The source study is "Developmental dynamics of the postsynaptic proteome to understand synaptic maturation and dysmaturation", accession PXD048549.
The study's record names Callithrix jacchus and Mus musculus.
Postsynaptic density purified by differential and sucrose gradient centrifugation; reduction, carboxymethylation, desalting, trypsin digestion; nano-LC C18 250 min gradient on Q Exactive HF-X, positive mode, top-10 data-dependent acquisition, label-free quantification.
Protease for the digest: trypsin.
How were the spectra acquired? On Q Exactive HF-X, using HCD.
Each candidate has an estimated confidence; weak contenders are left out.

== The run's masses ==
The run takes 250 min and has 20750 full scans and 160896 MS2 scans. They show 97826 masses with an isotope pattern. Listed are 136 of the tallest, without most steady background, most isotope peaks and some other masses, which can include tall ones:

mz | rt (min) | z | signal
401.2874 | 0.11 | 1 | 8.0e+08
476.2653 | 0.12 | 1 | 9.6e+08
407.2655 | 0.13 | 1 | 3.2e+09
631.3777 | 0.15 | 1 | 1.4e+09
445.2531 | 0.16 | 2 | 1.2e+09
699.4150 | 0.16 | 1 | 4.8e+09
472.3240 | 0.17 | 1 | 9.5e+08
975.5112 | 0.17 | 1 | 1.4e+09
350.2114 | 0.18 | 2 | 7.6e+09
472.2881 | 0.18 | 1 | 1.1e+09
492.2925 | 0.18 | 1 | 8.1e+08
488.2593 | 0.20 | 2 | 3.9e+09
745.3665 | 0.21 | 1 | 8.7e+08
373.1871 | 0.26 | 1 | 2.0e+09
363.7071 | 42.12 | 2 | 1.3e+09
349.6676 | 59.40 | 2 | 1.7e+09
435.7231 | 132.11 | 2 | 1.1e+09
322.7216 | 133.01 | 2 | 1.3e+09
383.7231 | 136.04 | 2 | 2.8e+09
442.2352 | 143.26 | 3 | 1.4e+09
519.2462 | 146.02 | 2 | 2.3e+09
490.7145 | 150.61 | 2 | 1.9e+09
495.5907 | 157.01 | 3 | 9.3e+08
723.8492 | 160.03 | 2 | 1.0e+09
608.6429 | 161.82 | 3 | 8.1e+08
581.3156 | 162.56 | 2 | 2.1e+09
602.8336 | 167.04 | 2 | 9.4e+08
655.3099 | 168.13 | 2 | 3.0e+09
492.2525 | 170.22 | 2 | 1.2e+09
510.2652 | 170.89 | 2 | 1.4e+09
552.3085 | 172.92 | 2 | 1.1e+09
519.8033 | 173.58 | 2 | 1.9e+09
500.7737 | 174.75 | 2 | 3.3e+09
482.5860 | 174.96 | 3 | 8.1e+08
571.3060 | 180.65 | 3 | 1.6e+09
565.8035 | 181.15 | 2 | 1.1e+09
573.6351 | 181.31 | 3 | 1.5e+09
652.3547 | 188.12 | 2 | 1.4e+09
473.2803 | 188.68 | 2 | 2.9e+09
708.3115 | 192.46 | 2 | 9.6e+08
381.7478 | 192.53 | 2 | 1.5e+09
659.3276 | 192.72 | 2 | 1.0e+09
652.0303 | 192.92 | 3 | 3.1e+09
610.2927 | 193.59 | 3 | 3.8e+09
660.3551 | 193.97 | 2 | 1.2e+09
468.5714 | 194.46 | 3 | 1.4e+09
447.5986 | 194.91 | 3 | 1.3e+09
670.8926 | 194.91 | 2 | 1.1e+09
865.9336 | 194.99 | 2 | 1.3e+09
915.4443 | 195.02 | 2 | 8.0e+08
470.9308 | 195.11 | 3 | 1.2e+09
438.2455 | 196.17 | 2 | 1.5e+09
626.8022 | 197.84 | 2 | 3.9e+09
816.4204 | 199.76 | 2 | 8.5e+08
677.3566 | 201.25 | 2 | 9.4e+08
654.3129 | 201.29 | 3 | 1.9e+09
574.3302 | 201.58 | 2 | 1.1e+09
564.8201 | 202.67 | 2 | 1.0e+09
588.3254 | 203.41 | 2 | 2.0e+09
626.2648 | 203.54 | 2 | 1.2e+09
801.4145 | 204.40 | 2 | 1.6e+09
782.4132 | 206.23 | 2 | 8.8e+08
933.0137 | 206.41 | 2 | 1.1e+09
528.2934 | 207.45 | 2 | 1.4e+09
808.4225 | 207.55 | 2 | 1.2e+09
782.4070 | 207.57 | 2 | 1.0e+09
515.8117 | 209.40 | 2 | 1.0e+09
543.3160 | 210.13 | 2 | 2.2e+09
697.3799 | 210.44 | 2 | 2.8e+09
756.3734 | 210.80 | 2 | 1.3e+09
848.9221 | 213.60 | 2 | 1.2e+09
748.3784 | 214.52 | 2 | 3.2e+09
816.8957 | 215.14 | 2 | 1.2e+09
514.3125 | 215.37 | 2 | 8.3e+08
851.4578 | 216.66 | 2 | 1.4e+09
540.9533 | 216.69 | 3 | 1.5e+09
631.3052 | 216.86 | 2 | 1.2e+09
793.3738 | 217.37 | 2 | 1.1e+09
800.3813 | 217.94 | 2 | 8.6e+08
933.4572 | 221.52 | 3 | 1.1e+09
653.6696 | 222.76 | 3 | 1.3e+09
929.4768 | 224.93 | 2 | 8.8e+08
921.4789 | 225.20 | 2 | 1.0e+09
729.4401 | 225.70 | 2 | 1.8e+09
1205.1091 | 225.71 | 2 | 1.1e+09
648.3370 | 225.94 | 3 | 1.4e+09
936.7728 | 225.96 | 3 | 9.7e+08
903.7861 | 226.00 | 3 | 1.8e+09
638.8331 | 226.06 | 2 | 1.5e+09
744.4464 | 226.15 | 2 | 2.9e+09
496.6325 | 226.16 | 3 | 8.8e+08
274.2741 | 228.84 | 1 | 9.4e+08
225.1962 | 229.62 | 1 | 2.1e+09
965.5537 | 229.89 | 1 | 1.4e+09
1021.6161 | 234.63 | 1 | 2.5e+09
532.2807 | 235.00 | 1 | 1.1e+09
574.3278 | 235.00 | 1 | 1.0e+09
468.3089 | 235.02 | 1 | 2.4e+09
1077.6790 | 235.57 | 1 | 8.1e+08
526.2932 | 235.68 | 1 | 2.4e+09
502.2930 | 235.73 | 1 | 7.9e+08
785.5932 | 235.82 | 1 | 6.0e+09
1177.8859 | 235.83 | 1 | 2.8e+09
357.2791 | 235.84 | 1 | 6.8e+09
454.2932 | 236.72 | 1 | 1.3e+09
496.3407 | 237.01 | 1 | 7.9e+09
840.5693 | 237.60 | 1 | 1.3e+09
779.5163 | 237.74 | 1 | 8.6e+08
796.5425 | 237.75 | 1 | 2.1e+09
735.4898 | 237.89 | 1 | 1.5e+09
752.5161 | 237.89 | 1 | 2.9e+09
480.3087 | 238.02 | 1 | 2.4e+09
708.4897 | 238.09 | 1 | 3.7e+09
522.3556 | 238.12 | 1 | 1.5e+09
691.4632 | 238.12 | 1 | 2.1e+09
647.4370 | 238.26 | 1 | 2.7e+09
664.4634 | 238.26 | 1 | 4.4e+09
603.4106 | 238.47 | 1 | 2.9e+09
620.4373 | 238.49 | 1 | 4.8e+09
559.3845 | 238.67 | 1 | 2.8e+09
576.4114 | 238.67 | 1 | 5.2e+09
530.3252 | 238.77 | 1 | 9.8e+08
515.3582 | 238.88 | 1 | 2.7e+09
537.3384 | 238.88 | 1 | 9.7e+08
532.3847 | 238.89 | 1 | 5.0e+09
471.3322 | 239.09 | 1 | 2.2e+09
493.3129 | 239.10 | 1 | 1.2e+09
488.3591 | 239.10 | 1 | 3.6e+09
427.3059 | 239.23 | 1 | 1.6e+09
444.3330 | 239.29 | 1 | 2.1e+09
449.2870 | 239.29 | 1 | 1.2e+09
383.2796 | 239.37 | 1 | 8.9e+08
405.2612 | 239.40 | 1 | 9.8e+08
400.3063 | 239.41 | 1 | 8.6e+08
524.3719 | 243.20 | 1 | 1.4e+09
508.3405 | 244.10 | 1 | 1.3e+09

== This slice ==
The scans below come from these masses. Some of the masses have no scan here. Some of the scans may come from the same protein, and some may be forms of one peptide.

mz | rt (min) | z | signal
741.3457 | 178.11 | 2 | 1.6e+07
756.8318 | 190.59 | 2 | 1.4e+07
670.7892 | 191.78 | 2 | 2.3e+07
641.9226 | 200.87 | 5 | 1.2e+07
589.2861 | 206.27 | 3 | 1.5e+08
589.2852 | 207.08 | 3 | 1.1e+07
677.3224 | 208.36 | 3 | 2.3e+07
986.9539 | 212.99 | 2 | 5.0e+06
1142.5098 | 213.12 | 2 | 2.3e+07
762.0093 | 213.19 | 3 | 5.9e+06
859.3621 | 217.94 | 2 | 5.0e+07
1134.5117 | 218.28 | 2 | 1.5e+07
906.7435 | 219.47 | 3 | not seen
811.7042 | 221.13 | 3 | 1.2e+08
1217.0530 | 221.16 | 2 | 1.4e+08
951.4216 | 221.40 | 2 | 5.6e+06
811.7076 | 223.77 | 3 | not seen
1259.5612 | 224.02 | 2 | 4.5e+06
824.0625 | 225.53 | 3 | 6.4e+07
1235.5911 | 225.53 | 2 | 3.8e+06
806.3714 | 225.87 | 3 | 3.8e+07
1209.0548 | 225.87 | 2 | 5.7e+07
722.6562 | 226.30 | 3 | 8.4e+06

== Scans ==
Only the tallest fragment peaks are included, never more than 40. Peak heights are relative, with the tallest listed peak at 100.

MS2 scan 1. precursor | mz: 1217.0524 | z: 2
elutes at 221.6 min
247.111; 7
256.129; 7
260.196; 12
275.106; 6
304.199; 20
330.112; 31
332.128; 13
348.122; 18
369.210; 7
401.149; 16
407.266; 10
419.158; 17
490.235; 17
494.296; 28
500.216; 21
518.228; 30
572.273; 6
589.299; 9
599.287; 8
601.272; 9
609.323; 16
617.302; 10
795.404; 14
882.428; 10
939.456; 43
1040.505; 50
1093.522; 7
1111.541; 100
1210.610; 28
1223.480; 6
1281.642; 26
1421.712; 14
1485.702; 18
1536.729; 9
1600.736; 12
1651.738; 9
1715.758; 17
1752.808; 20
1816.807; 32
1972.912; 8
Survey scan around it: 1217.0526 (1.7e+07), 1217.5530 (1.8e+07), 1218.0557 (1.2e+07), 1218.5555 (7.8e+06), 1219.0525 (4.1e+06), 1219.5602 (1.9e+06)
Hits: {"VSC(+58.01)LGVTDDGM(+15.99)AVATGSWDSFLK": 0.99}
Interpreted peaks:
- y2, 260.196
- y3, 407.266
- y4, 494.296
- y5, 609.323
- y6, 795.404
- y7, 882.428
- y8, 939.456
- y9, 1040.505
- y10, 1111.541
- y11, 1210.610
- y12, 1281.642
- y14, 1485.702
- y15, 1600.736
- y16, 1715.758
- y17, 1816.807
- y19, 1972.912
- b3, 348.122
- b5, 518.228
- b6, 617.302
- b12, 1223.480
- y10-H2O, 1093.522
- y14-CH4SO, 1421.712
- y15-CH4SO, 1536.729
- y17-CH4SO, 1752.808
- b3-H2O, 330.112
- b5-H2O, 500.216
- b6-H2O, 599.287
- a5, 490.235
- a6, 589.299
- internal C(+58.01)L-CO, 247.111
- internal C(+58.01)L, 275.106
- internal C(+58.01)LG, 332.128
- internal SC(+58.01)LG, 419.158

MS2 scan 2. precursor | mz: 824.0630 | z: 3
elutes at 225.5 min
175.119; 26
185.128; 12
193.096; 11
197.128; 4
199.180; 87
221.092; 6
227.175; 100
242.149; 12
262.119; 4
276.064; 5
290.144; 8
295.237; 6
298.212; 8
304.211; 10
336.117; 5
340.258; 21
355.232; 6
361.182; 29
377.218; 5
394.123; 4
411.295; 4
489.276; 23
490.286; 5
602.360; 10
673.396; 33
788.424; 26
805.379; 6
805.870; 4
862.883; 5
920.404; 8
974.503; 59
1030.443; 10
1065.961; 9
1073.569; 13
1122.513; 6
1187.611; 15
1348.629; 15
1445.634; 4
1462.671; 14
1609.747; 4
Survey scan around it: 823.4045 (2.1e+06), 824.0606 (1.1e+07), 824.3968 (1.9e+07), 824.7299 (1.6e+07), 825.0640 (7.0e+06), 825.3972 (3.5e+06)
Hits: {"LLLAGYDDFNC(+58.01)NVWDALKADR": 0.99}
Interpreted peaks:
- y1, 175.119
- y2, 290.144
- y3, 361.182
- y4, 489.276
- y5, 602.360
- y6, 673.396
- y7, 788.424
- y8, 974.503
- y9, 1073.569
- y10, 1187.611
- y11, 1348.629
- y12, 1462.671
- y13, 1609.747
- y13 2+, 805.379
- y14 2+, 862.883
- y15 2+, 920.404
- y17 2+, 1030.443
- y18 2+, 1065.961
- y19 2+, 1122.513
- b2, 227.175
- b3, 340.258
- b4, 411.295
- y12-NH3, 1445.634
- a2, 199.180
- internal LA, 185.128
- internal GY-CO, 193.096
- internal GY, 221.092
- internal LAG, 242.149
- internal FN, 262.119
- internal NC(+58.01), 276.064
- internal LLA, 298.212
- internal GYD, 336.117
- internal LLAG, 355.232
- internal YDD, 394.123

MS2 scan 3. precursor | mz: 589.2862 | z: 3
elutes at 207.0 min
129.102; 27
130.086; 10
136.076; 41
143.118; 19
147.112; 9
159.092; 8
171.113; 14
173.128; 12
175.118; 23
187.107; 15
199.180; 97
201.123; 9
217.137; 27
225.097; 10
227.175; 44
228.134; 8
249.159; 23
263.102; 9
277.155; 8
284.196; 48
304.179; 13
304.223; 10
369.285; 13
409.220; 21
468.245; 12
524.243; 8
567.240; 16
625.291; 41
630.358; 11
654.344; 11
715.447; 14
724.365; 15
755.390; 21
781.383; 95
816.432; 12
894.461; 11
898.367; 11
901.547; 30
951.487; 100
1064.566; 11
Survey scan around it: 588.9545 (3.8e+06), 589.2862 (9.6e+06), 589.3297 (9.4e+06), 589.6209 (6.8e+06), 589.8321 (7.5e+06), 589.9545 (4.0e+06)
Hits: {"SHDNIIC(+58.01)GITSVSFSK": 0.90}
Interpreted peaks:
- y1, 147.112
- y4, 468.245
- y6, 654.344
- y7, 755.390
- b2, 225.097
- b8, 898.367
- y1-H2O, 129.102
- y1-NH3, 130.086

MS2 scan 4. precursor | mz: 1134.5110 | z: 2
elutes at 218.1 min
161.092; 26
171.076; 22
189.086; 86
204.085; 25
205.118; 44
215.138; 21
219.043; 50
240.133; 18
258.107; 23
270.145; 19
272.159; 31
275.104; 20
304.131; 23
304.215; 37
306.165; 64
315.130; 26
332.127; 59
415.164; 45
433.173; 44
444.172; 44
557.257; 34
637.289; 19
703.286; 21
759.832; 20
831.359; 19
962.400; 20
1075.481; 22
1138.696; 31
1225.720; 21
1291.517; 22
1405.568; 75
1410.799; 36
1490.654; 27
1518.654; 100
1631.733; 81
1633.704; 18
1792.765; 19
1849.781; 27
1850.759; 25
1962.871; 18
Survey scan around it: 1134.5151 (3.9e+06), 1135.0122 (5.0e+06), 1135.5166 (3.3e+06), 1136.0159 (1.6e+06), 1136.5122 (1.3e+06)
Hits: {"ADQELMTYSHDNIIC(+58.01)GITSV": 0.99}
Interpreted peaks:
- y2, 205.118
- y3, 306.165
- y6, 637.289
- b3, 315.130
- b4, 444.172
- b5, 557.257
- b11, 1291.517
- b12, 1405.568
- b12 2+, 703.286
- b13, 1518.654
- b13 2+, 759.832
- b14, 1631.733
- b15, 1792.765
- b16, 1849.781
- b17, 1962.871
- y10-NH3, 1075.481
- a13, 1490.654
- internal TS-CO, 161.092
- internal TS-H2O, 171.076
- internal TS, 189.086
- internal IT, 215.138
- internal C(+58.01)G, 219.043
- internal QE, 258.107
- internal GIT, 272.159
- internal IC(+58.01), 275.104
- internal IC(+58.01)G, 332.127
- internal C(+58.01)GIT, 433.173

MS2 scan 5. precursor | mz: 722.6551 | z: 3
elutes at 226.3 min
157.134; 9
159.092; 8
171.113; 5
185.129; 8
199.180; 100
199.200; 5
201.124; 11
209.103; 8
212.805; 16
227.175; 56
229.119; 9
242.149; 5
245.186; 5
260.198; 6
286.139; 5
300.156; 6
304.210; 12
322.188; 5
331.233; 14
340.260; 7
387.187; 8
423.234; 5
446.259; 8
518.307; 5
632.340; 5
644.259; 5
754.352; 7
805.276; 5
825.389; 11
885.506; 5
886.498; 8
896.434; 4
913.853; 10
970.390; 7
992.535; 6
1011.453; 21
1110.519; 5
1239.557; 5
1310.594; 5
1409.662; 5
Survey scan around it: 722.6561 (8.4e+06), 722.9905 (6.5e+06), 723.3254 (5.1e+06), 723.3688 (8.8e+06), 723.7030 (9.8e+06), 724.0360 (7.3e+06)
Hits: {"LLLAGYDDFNC(+58.01)NVWDALK + a calcium ion in place of two protons (+37.947 Da) (site open)": 0.40, "other": 0.60}
Interpreted peaks:
- y2, 260.198
- y3, 331.233
- y4, 446.259
- y5, 632.340
- y7 2+, 423.234
- y15 2+, 913.853
- y16 2+, 970.390
- b2, 227.175
- b3, 340.260
- a2, 199.180
- internal LA-CO, 157.134
- internal LA, 185.129
- internal LAG, 242.149
- internal DAL, 300.156
- imm. W, 159.092

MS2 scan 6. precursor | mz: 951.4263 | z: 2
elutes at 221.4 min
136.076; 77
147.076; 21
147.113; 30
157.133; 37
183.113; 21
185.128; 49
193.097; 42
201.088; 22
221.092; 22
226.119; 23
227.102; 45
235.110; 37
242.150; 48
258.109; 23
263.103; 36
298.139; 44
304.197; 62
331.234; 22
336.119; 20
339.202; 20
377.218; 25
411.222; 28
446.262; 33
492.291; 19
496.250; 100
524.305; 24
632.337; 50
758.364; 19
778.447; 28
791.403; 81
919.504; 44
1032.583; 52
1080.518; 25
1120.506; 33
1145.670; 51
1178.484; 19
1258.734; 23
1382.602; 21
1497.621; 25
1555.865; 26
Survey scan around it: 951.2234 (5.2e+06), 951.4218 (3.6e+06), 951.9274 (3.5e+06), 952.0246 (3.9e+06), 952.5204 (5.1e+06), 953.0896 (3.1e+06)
Hits: {"LAGYDDFNC(+58.01)NVWDALK": 0.99}
Interpreted peaks:
- y1, 147.113
- y3, 331.234
- y4, 446.262
- y5, 632.337
- y9, 1120.506
- y11, 1382.602
- y12, 1497.621
- b2, 185.128
- b3, 242.150
- a2, 157.133
- internal GYD, 336.119
- imm. Y, 136.076

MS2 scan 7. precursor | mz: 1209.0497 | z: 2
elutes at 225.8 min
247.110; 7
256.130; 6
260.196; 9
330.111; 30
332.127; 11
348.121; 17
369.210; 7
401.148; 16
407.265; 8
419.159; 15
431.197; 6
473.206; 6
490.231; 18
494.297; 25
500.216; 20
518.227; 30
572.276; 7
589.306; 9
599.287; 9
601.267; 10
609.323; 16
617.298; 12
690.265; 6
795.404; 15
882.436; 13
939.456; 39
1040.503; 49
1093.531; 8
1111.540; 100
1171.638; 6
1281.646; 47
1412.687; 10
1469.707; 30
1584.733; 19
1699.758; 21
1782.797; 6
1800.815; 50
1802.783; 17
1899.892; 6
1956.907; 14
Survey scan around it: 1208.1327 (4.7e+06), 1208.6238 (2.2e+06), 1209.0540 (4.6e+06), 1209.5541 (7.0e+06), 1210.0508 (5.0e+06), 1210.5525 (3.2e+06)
Against scan 1, the neutral mass is about 16.01 Da lighter. Recurring here: scan 1's y4, y5, y6, y7, y8, y9, y10 and y12. Moved by the same mass: scan 1's y14 to 1469.707, y15 to 1584.733, y16 to 1699.758, y17 to 1800.815, y19 to 1956.907.
Hits: {"VSC(+58.01)LGVTDDGMAVATGSWDSFLK": 0.99}
Interpreted peaks:
- y2, 260.196
- y3, 407.265
- y4, 494.297
- y5, 609.323
- y6, 795.404
- y7, 882.436
- y8, 939.456
- y9, 1040.503
- y10, 1111.540
- y12, 1281.646
- y13, 1412.687
- y14, 1469.707
- y15, 1584.733
- y16, 1699.758
- y17, 1800.815
- y18, 1899.892
- y19, 1956.907
- b3, 348.121
- b5, 518.227
- b6, 617.298
- y10-H2O, 1093.531
- y17-H2O, 1782.797
- b3-H2O, 330.111
- b5-H2O, 500.216
- b6-H2O, 599.287
- a5, 490.231
- internal C(+58.01)LG, 332.127
- internal SC(+58.01)LG, 419.159
- internal C(+58.01)LGV, 431.197

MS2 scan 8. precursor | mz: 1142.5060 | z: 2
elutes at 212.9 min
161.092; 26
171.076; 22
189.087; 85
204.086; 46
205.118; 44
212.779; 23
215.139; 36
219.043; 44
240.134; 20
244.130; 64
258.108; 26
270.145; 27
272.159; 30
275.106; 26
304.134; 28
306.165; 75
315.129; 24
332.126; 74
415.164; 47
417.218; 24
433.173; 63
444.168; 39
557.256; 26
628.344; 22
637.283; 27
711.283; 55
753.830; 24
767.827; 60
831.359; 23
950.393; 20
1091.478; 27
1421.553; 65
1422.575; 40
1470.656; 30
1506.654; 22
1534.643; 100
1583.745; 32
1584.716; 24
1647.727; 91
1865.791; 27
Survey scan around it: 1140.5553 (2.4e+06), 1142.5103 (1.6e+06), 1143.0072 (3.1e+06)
Relative to scan 4, the neutral mass is about 15.99 Da heavier. Recurring here: that scan's b3, b4, b5, y2, y3 and y6. Shifted by that mass, divided by the ion's charge: scan 4's b12 to 1421.553, b12 2+ to 711.283, b13 to 1534.643, b13 2+ to 767.827, b14 to 1647.727.
Hits: {"ADQELM(+15.99)TYSHDNIIC(+58.01)GITSV": 0.90}
Interpreted peaks:
- y2, 205.118
- y3, 306.165
- y6, 637.283
- b3, 315.129
- b4, 444.168
- b5, 557.256
- b12, 1421.553
- b12 2+, 711.283
- b13, 1534.643
- b13 2+, 767.827
- b14, 1647.727
- b8-H2O, 950.393
- a13, 1506.654
- internal TS-CO, 161.092
- internal TS-H2O, 171.076
- internal TS, 189.087
- internal IT, 215.139
- internal C(+58.01)G, 219.043
- internal QE, 258.108
- internal GIT, 272.159
- internal IC(+58.01), 275.106
- internal IC(+58.01)G, 332.126
- internal C(+58.01)GIT, 433.173

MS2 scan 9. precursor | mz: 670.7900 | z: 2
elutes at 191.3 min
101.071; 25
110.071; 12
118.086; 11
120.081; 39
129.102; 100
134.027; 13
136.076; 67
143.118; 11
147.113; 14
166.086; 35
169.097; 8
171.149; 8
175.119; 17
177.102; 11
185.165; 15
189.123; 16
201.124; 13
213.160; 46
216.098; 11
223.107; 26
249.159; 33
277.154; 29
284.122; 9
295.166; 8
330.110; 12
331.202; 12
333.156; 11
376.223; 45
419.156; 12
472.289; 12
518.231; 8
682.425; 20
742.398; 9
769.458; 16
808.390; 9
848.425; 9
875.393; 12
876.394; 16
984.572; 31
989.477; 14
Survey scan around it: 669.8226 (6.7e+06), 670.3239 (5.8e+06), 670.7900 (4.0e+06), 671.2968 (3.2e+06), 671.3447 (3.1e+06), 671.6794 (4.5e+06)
Against scan 1, this peptide measures about 1092.52 Da lighter. Shared peaks include that scan's b5. Moved by the same mass: that scan's y11 to 118.086 (y1 here), y12 to 189.123 (y2 here).
Hits: {"VSC(+58.01)LGVTDDGM(+15.99)AV": 0.85, "other": 0.15}
Interpreted peaks:
- y1, 118.086
- y2, 189.123
- b5, 518.231
- b2-H2O, 169.097
- b3-H2O, 330.110

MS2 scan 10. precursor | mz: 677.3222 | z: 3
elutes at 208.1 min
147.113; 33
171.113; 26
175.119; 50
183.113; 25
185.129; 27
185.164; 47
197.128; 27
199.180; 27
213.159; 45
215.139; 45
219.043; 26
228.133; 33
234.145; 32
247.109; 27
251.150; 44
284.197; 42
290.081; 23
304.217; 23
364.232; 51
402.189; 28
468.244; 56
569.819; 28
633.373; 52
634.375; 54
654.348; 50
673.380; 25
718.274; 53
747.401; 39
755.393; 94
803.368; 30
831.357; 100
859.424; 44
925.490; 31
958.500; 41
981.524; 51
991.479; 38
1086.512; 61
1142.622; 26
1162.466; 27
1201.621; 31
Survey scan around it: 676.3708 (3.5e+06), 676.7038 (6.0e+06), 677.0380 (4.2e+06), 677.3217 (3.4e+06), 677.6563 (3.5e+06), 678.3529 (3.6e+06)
Against scan 3, this peptide measures about 264.11 Da heavier. Shared peaks include scan 3's y1, y4, y6 and y7. Shifted by that mass: that scan's b8 to 1162.466 (b10 here).
Hits: {"TYSHDNIIC(+58.01)GITSVSFSK": 0.99}
Interpreted peaks:
- y1, 147.113
- y2, 234.145
- y4, 468.244
- y6, 654.348
- y7, 755.393
- y9, 925.490
- y10, 1086.512
- b6, 718.274
- b7, 831.357
- b10, 1162.466
- b2-H2O, 247.109
- a7, 803.368

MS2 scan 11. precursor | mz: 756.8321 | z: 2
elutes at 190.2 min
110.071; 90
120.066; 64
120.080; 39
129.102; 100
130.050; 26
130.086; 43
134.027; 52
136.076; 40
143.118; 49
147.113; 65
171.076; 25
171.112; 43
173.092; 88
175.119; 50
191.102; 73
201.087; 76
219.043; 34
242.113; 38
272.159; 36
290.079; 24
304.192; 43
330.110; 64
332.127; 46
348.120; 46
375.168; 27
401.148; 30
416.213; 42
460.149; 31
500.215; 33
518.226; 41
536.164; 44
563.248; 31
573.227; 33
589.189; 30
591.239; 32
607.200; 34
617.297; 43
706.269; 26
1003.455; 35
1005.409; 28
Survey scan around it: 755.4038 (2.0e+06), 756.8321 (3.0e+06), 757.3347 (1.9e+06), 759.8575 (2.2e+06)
Relative to scan 1, this peptide measures about 920.44 Da lighter. Shared peaks include scan 1's b3, b5 and b6. Shifted by that mass: that scan's y9 to 120.066 (y1 here), y10 to 191.102 (y2 here).
Hits: {"VSC(+58.01)LGVTDDGM(+15.99)AVAT": 0.90}
Interpreted peaks:
- y1, 120.066
- y2, 191.102
- b3, 348.120
- b5, 518.226
- b6, 617.297
- b10, 1005.409
- y2-H2O, 173.092
- y3-H2O, 272.159
- b3-H2O, 330.110
- b5-H2O, 500.215
- internal C(+58.01)LG, 332.127
- internal GM(+15.99)AV, 375.168

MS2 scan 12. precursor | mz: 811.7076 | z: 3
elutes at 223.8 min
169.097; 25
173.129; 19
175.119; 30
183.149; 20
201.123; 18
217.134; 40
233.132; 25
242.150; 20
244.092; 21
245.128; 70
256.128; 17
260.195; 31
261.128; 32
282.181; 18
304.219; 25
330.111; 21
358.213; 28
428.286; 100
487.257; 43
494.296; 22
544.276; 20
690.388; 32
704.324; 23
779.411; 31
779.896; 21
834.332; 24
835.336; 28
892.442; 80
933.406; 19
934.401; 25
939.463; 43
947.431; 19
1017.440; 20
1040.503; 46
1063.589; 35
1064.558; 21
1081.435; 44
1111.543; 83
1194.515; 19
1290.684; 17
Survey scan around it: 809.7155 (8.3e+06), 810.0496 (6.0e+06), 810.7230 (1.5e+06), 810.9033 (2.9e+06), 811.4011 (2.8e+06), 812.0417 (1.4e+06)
The same neutral mass as scan 1, at another charge, but 2 min later. Shared peaks include that scan's y2, y4, y8, y9 and y10.
Hits: {"VSC(+58.01)LGVTDDGM(+15.99)AVATGSWDSFLK": 0.60, "other": 0.40}
Interpreted peaks:
- y2, 260.195
- y4, 494.296
- y8, 939.463
- y9, 1040.503
- y10, 1111.543
- b2-H2O, 169.097
- b3-H2O, 330.111
- internal AVA, 242.150

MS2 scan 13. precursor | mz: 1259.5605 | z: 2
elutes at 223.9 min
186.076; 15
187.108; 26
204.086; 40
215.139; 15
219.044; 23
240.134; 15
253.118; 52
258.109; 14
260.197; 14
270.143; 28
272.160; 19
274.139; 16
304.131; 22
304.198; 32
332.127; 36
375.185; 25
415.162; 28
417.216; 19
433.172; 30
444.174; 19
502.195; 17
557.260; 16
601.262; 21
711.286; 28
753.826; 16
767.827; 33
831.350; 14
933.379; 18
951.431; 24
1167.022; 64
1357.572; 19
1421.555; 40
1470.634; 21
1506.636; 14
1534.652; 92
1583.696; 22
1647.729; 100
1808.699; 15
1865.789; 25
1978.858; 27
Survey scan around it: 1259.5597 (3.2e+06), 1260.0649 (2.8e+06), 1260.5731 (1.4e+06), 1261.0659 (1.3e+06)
Relative to scan 8, the neutral mass is about 234.11 Da heavier. The peaks in common include scan 8's b4, b5, b12, b12 2+, b13, b13 2+ and b14.
Hits: {"ADQELM(+15.99)TYSHDNIIC(+58.01)GITSVSF": 0.90}
Interpreted peaks:
- y2, 253.118
- b4, 444.174
- b5, 557.260
- b12, 1421.555
- b12 2+, 711.286
- b13, 1534.652
- b13 2+, 767.827
- b14, 1647.729
- b16, 1865.789
- b16 2+, 933.379
- b17, 1978.858
- b12-CH4SO, 1357.572
- internal SV, 187.108
- internal IT, 215.139
- internal C(+58.01)G, 219.044
- internal QE, 258.109
- internal GIT, 272.160
- internal SVS, 274.139
- internal IC(+58.01)G, 332.127
- internal TSVS, 375.185

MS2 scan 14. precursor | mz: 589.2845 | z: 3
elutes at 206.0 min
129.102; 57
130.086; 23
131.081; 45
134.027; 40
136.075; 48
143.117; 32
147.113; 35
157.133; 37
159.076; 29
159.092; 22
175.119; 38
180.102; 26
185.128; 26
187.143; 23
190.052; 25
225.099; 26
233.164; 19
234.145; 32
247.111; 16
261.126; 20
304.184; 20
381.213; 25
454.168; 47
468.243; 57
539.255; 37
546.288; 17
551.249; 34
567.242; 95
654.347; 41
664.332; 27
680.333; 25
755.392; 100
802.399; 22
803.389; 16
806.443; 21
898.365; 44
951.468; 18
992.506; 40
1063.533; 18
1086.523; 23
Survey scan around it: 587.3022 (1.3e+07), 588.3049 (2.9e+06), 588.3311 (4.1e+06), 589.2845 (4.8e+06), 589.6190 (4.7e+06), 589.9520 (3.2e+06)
The same precursor as scan 3. The peaks in common include that scan's b2, b8, y1, y4, y6 and y7.
Hits: {"SHDNIIC(+58.01)GITSVSFSK": 0.99}
Interpreted peaks:
- y1, 147.113
- y2, 234.145
- y3, 381.213
- y4, 468.243
- y6, 654.347
- y7, 755.392
- y10, 1086.523
- b2, 225.099
- b4, 454.168
- b5, 567.242
- b6, 680.333
- b8, 898.365
- y1-H2O, 129.102
- y1-NH3, 130.086
- a5, 539.255

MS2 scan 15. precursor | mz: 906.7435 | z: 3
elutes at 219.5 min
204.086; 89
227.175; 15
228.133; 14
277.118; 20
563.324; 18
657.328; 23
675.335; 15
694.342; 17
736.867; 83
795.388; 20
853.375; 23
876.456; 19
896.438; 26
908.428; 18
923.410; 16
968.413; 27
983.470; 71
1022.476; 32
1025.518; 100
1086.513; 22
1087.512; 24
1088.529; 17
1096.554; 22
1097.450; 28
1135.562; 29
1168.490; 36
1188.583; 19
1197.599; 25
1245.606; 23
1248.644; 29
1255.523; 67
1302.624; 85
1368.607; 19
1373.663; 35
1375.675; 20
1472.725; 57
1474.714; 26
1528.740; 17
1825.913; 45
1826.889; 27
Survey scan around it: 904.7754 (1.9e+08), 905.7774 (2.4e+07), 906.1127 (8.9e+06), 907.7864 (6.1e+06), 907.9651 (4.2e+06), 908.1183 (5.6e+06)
Hits: no confident match

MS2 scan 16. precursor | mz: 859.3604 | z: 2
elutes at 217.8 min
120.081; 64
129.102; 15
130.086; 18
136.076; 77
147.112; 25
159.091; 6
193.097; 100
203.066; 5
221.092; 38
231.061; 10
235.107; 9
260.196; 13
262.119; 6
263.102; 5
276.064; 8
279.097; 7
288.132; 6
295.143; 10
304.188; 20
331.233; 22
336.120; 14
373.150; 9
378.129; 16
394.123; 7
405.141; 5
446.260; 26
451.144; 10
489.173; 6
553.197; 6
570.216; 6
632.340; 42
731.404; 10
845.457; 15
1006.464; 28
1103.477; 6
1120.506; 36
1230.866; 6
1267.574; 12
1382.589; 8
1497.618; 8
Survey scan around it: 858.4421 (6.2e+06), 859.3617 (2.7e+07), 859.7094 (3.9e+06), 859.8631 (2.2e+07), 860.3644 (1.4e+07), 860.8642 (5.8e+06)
Against scan 6, this peptide measures about 184.13 Da lighter. The peaks in common include scan 6's y1, y3, y4, y5, y9, y11 and y12.
Hits: {"GYDDFNC(+58.01)NVWDALK": 0.99}
Interpreted peaks:
- y1, 147.112
- y2, 260.196
- y3, 331.233
- y4, 446.260
- y5, 632.340
- y6, 731.404
- y7, 845.457
- y8, 1006.464
- y9, 1120.506
- y10, 1267.574
- y11, 1382.589
- y12, 1497.618
- b2, 221.092
- b3, 336.120
- b4, 451.144
- y1-H2O, 129.102
- y1-NH3, 130.086
- y9-NH3, 1103.477
- a2, 193.097
- internal DD-CO, 203.066
- internal DD, 231.061
- internal DF-CO, 235.107
- internal FN, 262.119
- internal DF, 263.102
- internal NC(+58.01), 276.064
- internal YD, 279.097
- internal WDA, 373.150
- internal DDF, 378.129
- internal YDD, 394.123
- internal NC(+58.01)NV, 489.173
- imm. F, 120.081
- imm. Y, 136.076
- imm. W, 159.091

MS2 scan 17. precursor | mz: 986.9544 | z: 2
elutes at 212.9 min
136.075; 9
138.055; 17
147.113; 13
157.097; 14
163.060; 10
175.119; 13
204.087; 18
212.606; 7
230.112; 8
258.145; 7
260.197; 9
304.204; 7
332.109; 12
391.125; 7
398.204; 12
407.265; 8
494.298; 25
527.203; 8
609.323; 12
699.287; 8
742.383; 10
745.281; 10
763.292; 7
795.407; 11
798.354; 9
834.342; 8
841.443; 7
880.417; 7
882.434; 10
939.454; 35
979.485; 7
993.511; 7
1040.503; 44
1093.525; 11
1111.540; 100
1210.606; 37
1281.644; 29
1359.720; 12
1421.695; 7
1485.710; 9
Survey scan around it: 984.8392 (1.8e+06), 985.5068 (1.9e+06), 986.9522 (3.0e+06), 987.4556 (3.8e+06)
Compared with scan 1, the neutral mass is about 460.20 Da lighter. The peaks in common include that scan's y6, y7, y8, y9, y10, y11, y12 and y14. Moved by the same mass: that scan's b12 to 763.292 (b8 here).
Hits: {"GVTDDGM(+15.99)AVATGSWDSFLK": 0.99}
Interpreted peaks:
- y1, 147.113
- y2, 260.197
- y3, 407.265
- y4, 494.298
- y5, 609.323
- y6, 795.407
- y7, 882.434
- y8, 939.454
- y9, 1040.503
- y10, 1111.540
- y11, 1210.606
- y12, 1281.644
- y14, 1485.710
- b2, 157.097
- b3, 258.145
- b8, 763.292
- y10-H2O, 1093.525
- y14-CH4SO, 1421.695
- b8-H2O, 745.281
- internal ATG, 230.112
- internal TDD, 332.109
- internal DGM(+15.99)A, 391.125

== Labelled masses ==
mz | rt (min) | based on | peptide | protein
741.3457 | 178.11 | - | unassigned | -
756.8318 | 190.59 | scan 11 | VSC(+58.01)LGVTDDGM(+15.99)AVAT | Gnb1 (or a close relative)
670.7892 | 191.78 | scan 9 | VSC(+58.01)LGVTDDGM(+15.99)AV | Gnb1 (or a close relative)
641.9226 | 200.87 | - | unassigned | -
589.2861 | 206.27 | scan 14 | SHDNIIC(+58.01)GITSVSFSK | Gnb1
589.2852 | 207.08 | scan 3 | SHDNIIC(+58.01)GITSVSFSK | Gnb1
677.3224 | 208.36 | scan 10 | TYSHDNIIC(+58.01)GITSVSFSK | Gnb1
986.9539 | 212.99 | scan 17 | GVTDDGM(+15.99)AVATGSWDSFLK | Gnb1 (or a close relative)
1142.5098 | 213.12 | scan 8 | ADQELM(+15.99)TYSHDNIIC(+58.01)GITSV | Gnb1
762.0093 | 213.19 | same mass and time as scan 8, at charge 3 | ADQELM(+15.99)TYSHDNIIC(+58.01)GITSV | Gnb1
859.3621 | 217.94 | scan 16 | GYDDFNC(+58.01)NVWDALK | Gnb1
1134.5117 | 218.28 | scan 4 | ADQELMTYSHDNIIC(+58.01)GITSV | Gnb1
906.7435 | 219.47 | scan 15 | unassigned | -
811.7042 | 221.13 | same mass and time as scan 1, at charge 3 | VSC(+58.01)LGVTDDGM(+15.99)AVATGSWDSFLK | Gnb1 (or a close relative)
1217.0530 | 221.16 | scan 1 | VSC(+58.01)LGVTDDGM(+15.99)AVATGSWDSFLK | Gnb1 (or a close relative)
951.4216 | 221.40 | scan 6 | LAGYDDFNC(+58.01)NVWDALK | Gnb1
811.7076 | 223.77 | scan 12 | VSC(+58.01)LGVTDDGM(+15.99)AVATGSWDSFLK (uncertain) | Gnb1 (or a close relative), if the peptide is right
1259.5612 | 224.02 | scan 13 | ADQELM(+15.99)TYSHDNIIC(+58.01)GITSVSF | Gnb1
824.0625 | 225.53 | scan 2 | LLLAGYDDFNC(+58.01)NVWDALKADR | Gnb1
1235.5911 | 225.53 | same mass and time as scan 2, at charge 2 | LLLAGYDDFNC(+58.01)NVWDALKADR | Gnb1
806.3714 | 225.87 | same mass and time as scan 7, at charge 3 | VSC(+58.01)LGVTDDGMAVATGSWDSFLK | Gnb1 (or a close relative)
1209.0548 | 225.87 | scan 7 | VSC(+58.01)LGVTDDGMAVATGSWDSFLK | Gnb1 (or a close relative)
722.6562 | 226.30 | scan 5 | LLLAGYDDFNC(+58.01)NVWDALK and a calcium ion in place of two protons (+37.947 Da), position not fixed by the fragments (only a guess) | Gnb1, if the peptide is right

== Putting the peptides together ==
- Scans 1, 2, 3, 4, 6, 7, 8, 9, 10, 11, 13, 14, 16 and 17: 11 peptides of Guanine nucleotide-binding protein G(I)/G(S)/G(T) subunit beta-1 (Gnb1, P62874, Mus musculus). These scans cover residues 257-280, 284-304 and 315-337 of its 340 residues. 4 of the peptides could also come from a close relative. Scans 5 and 12 may belong here too.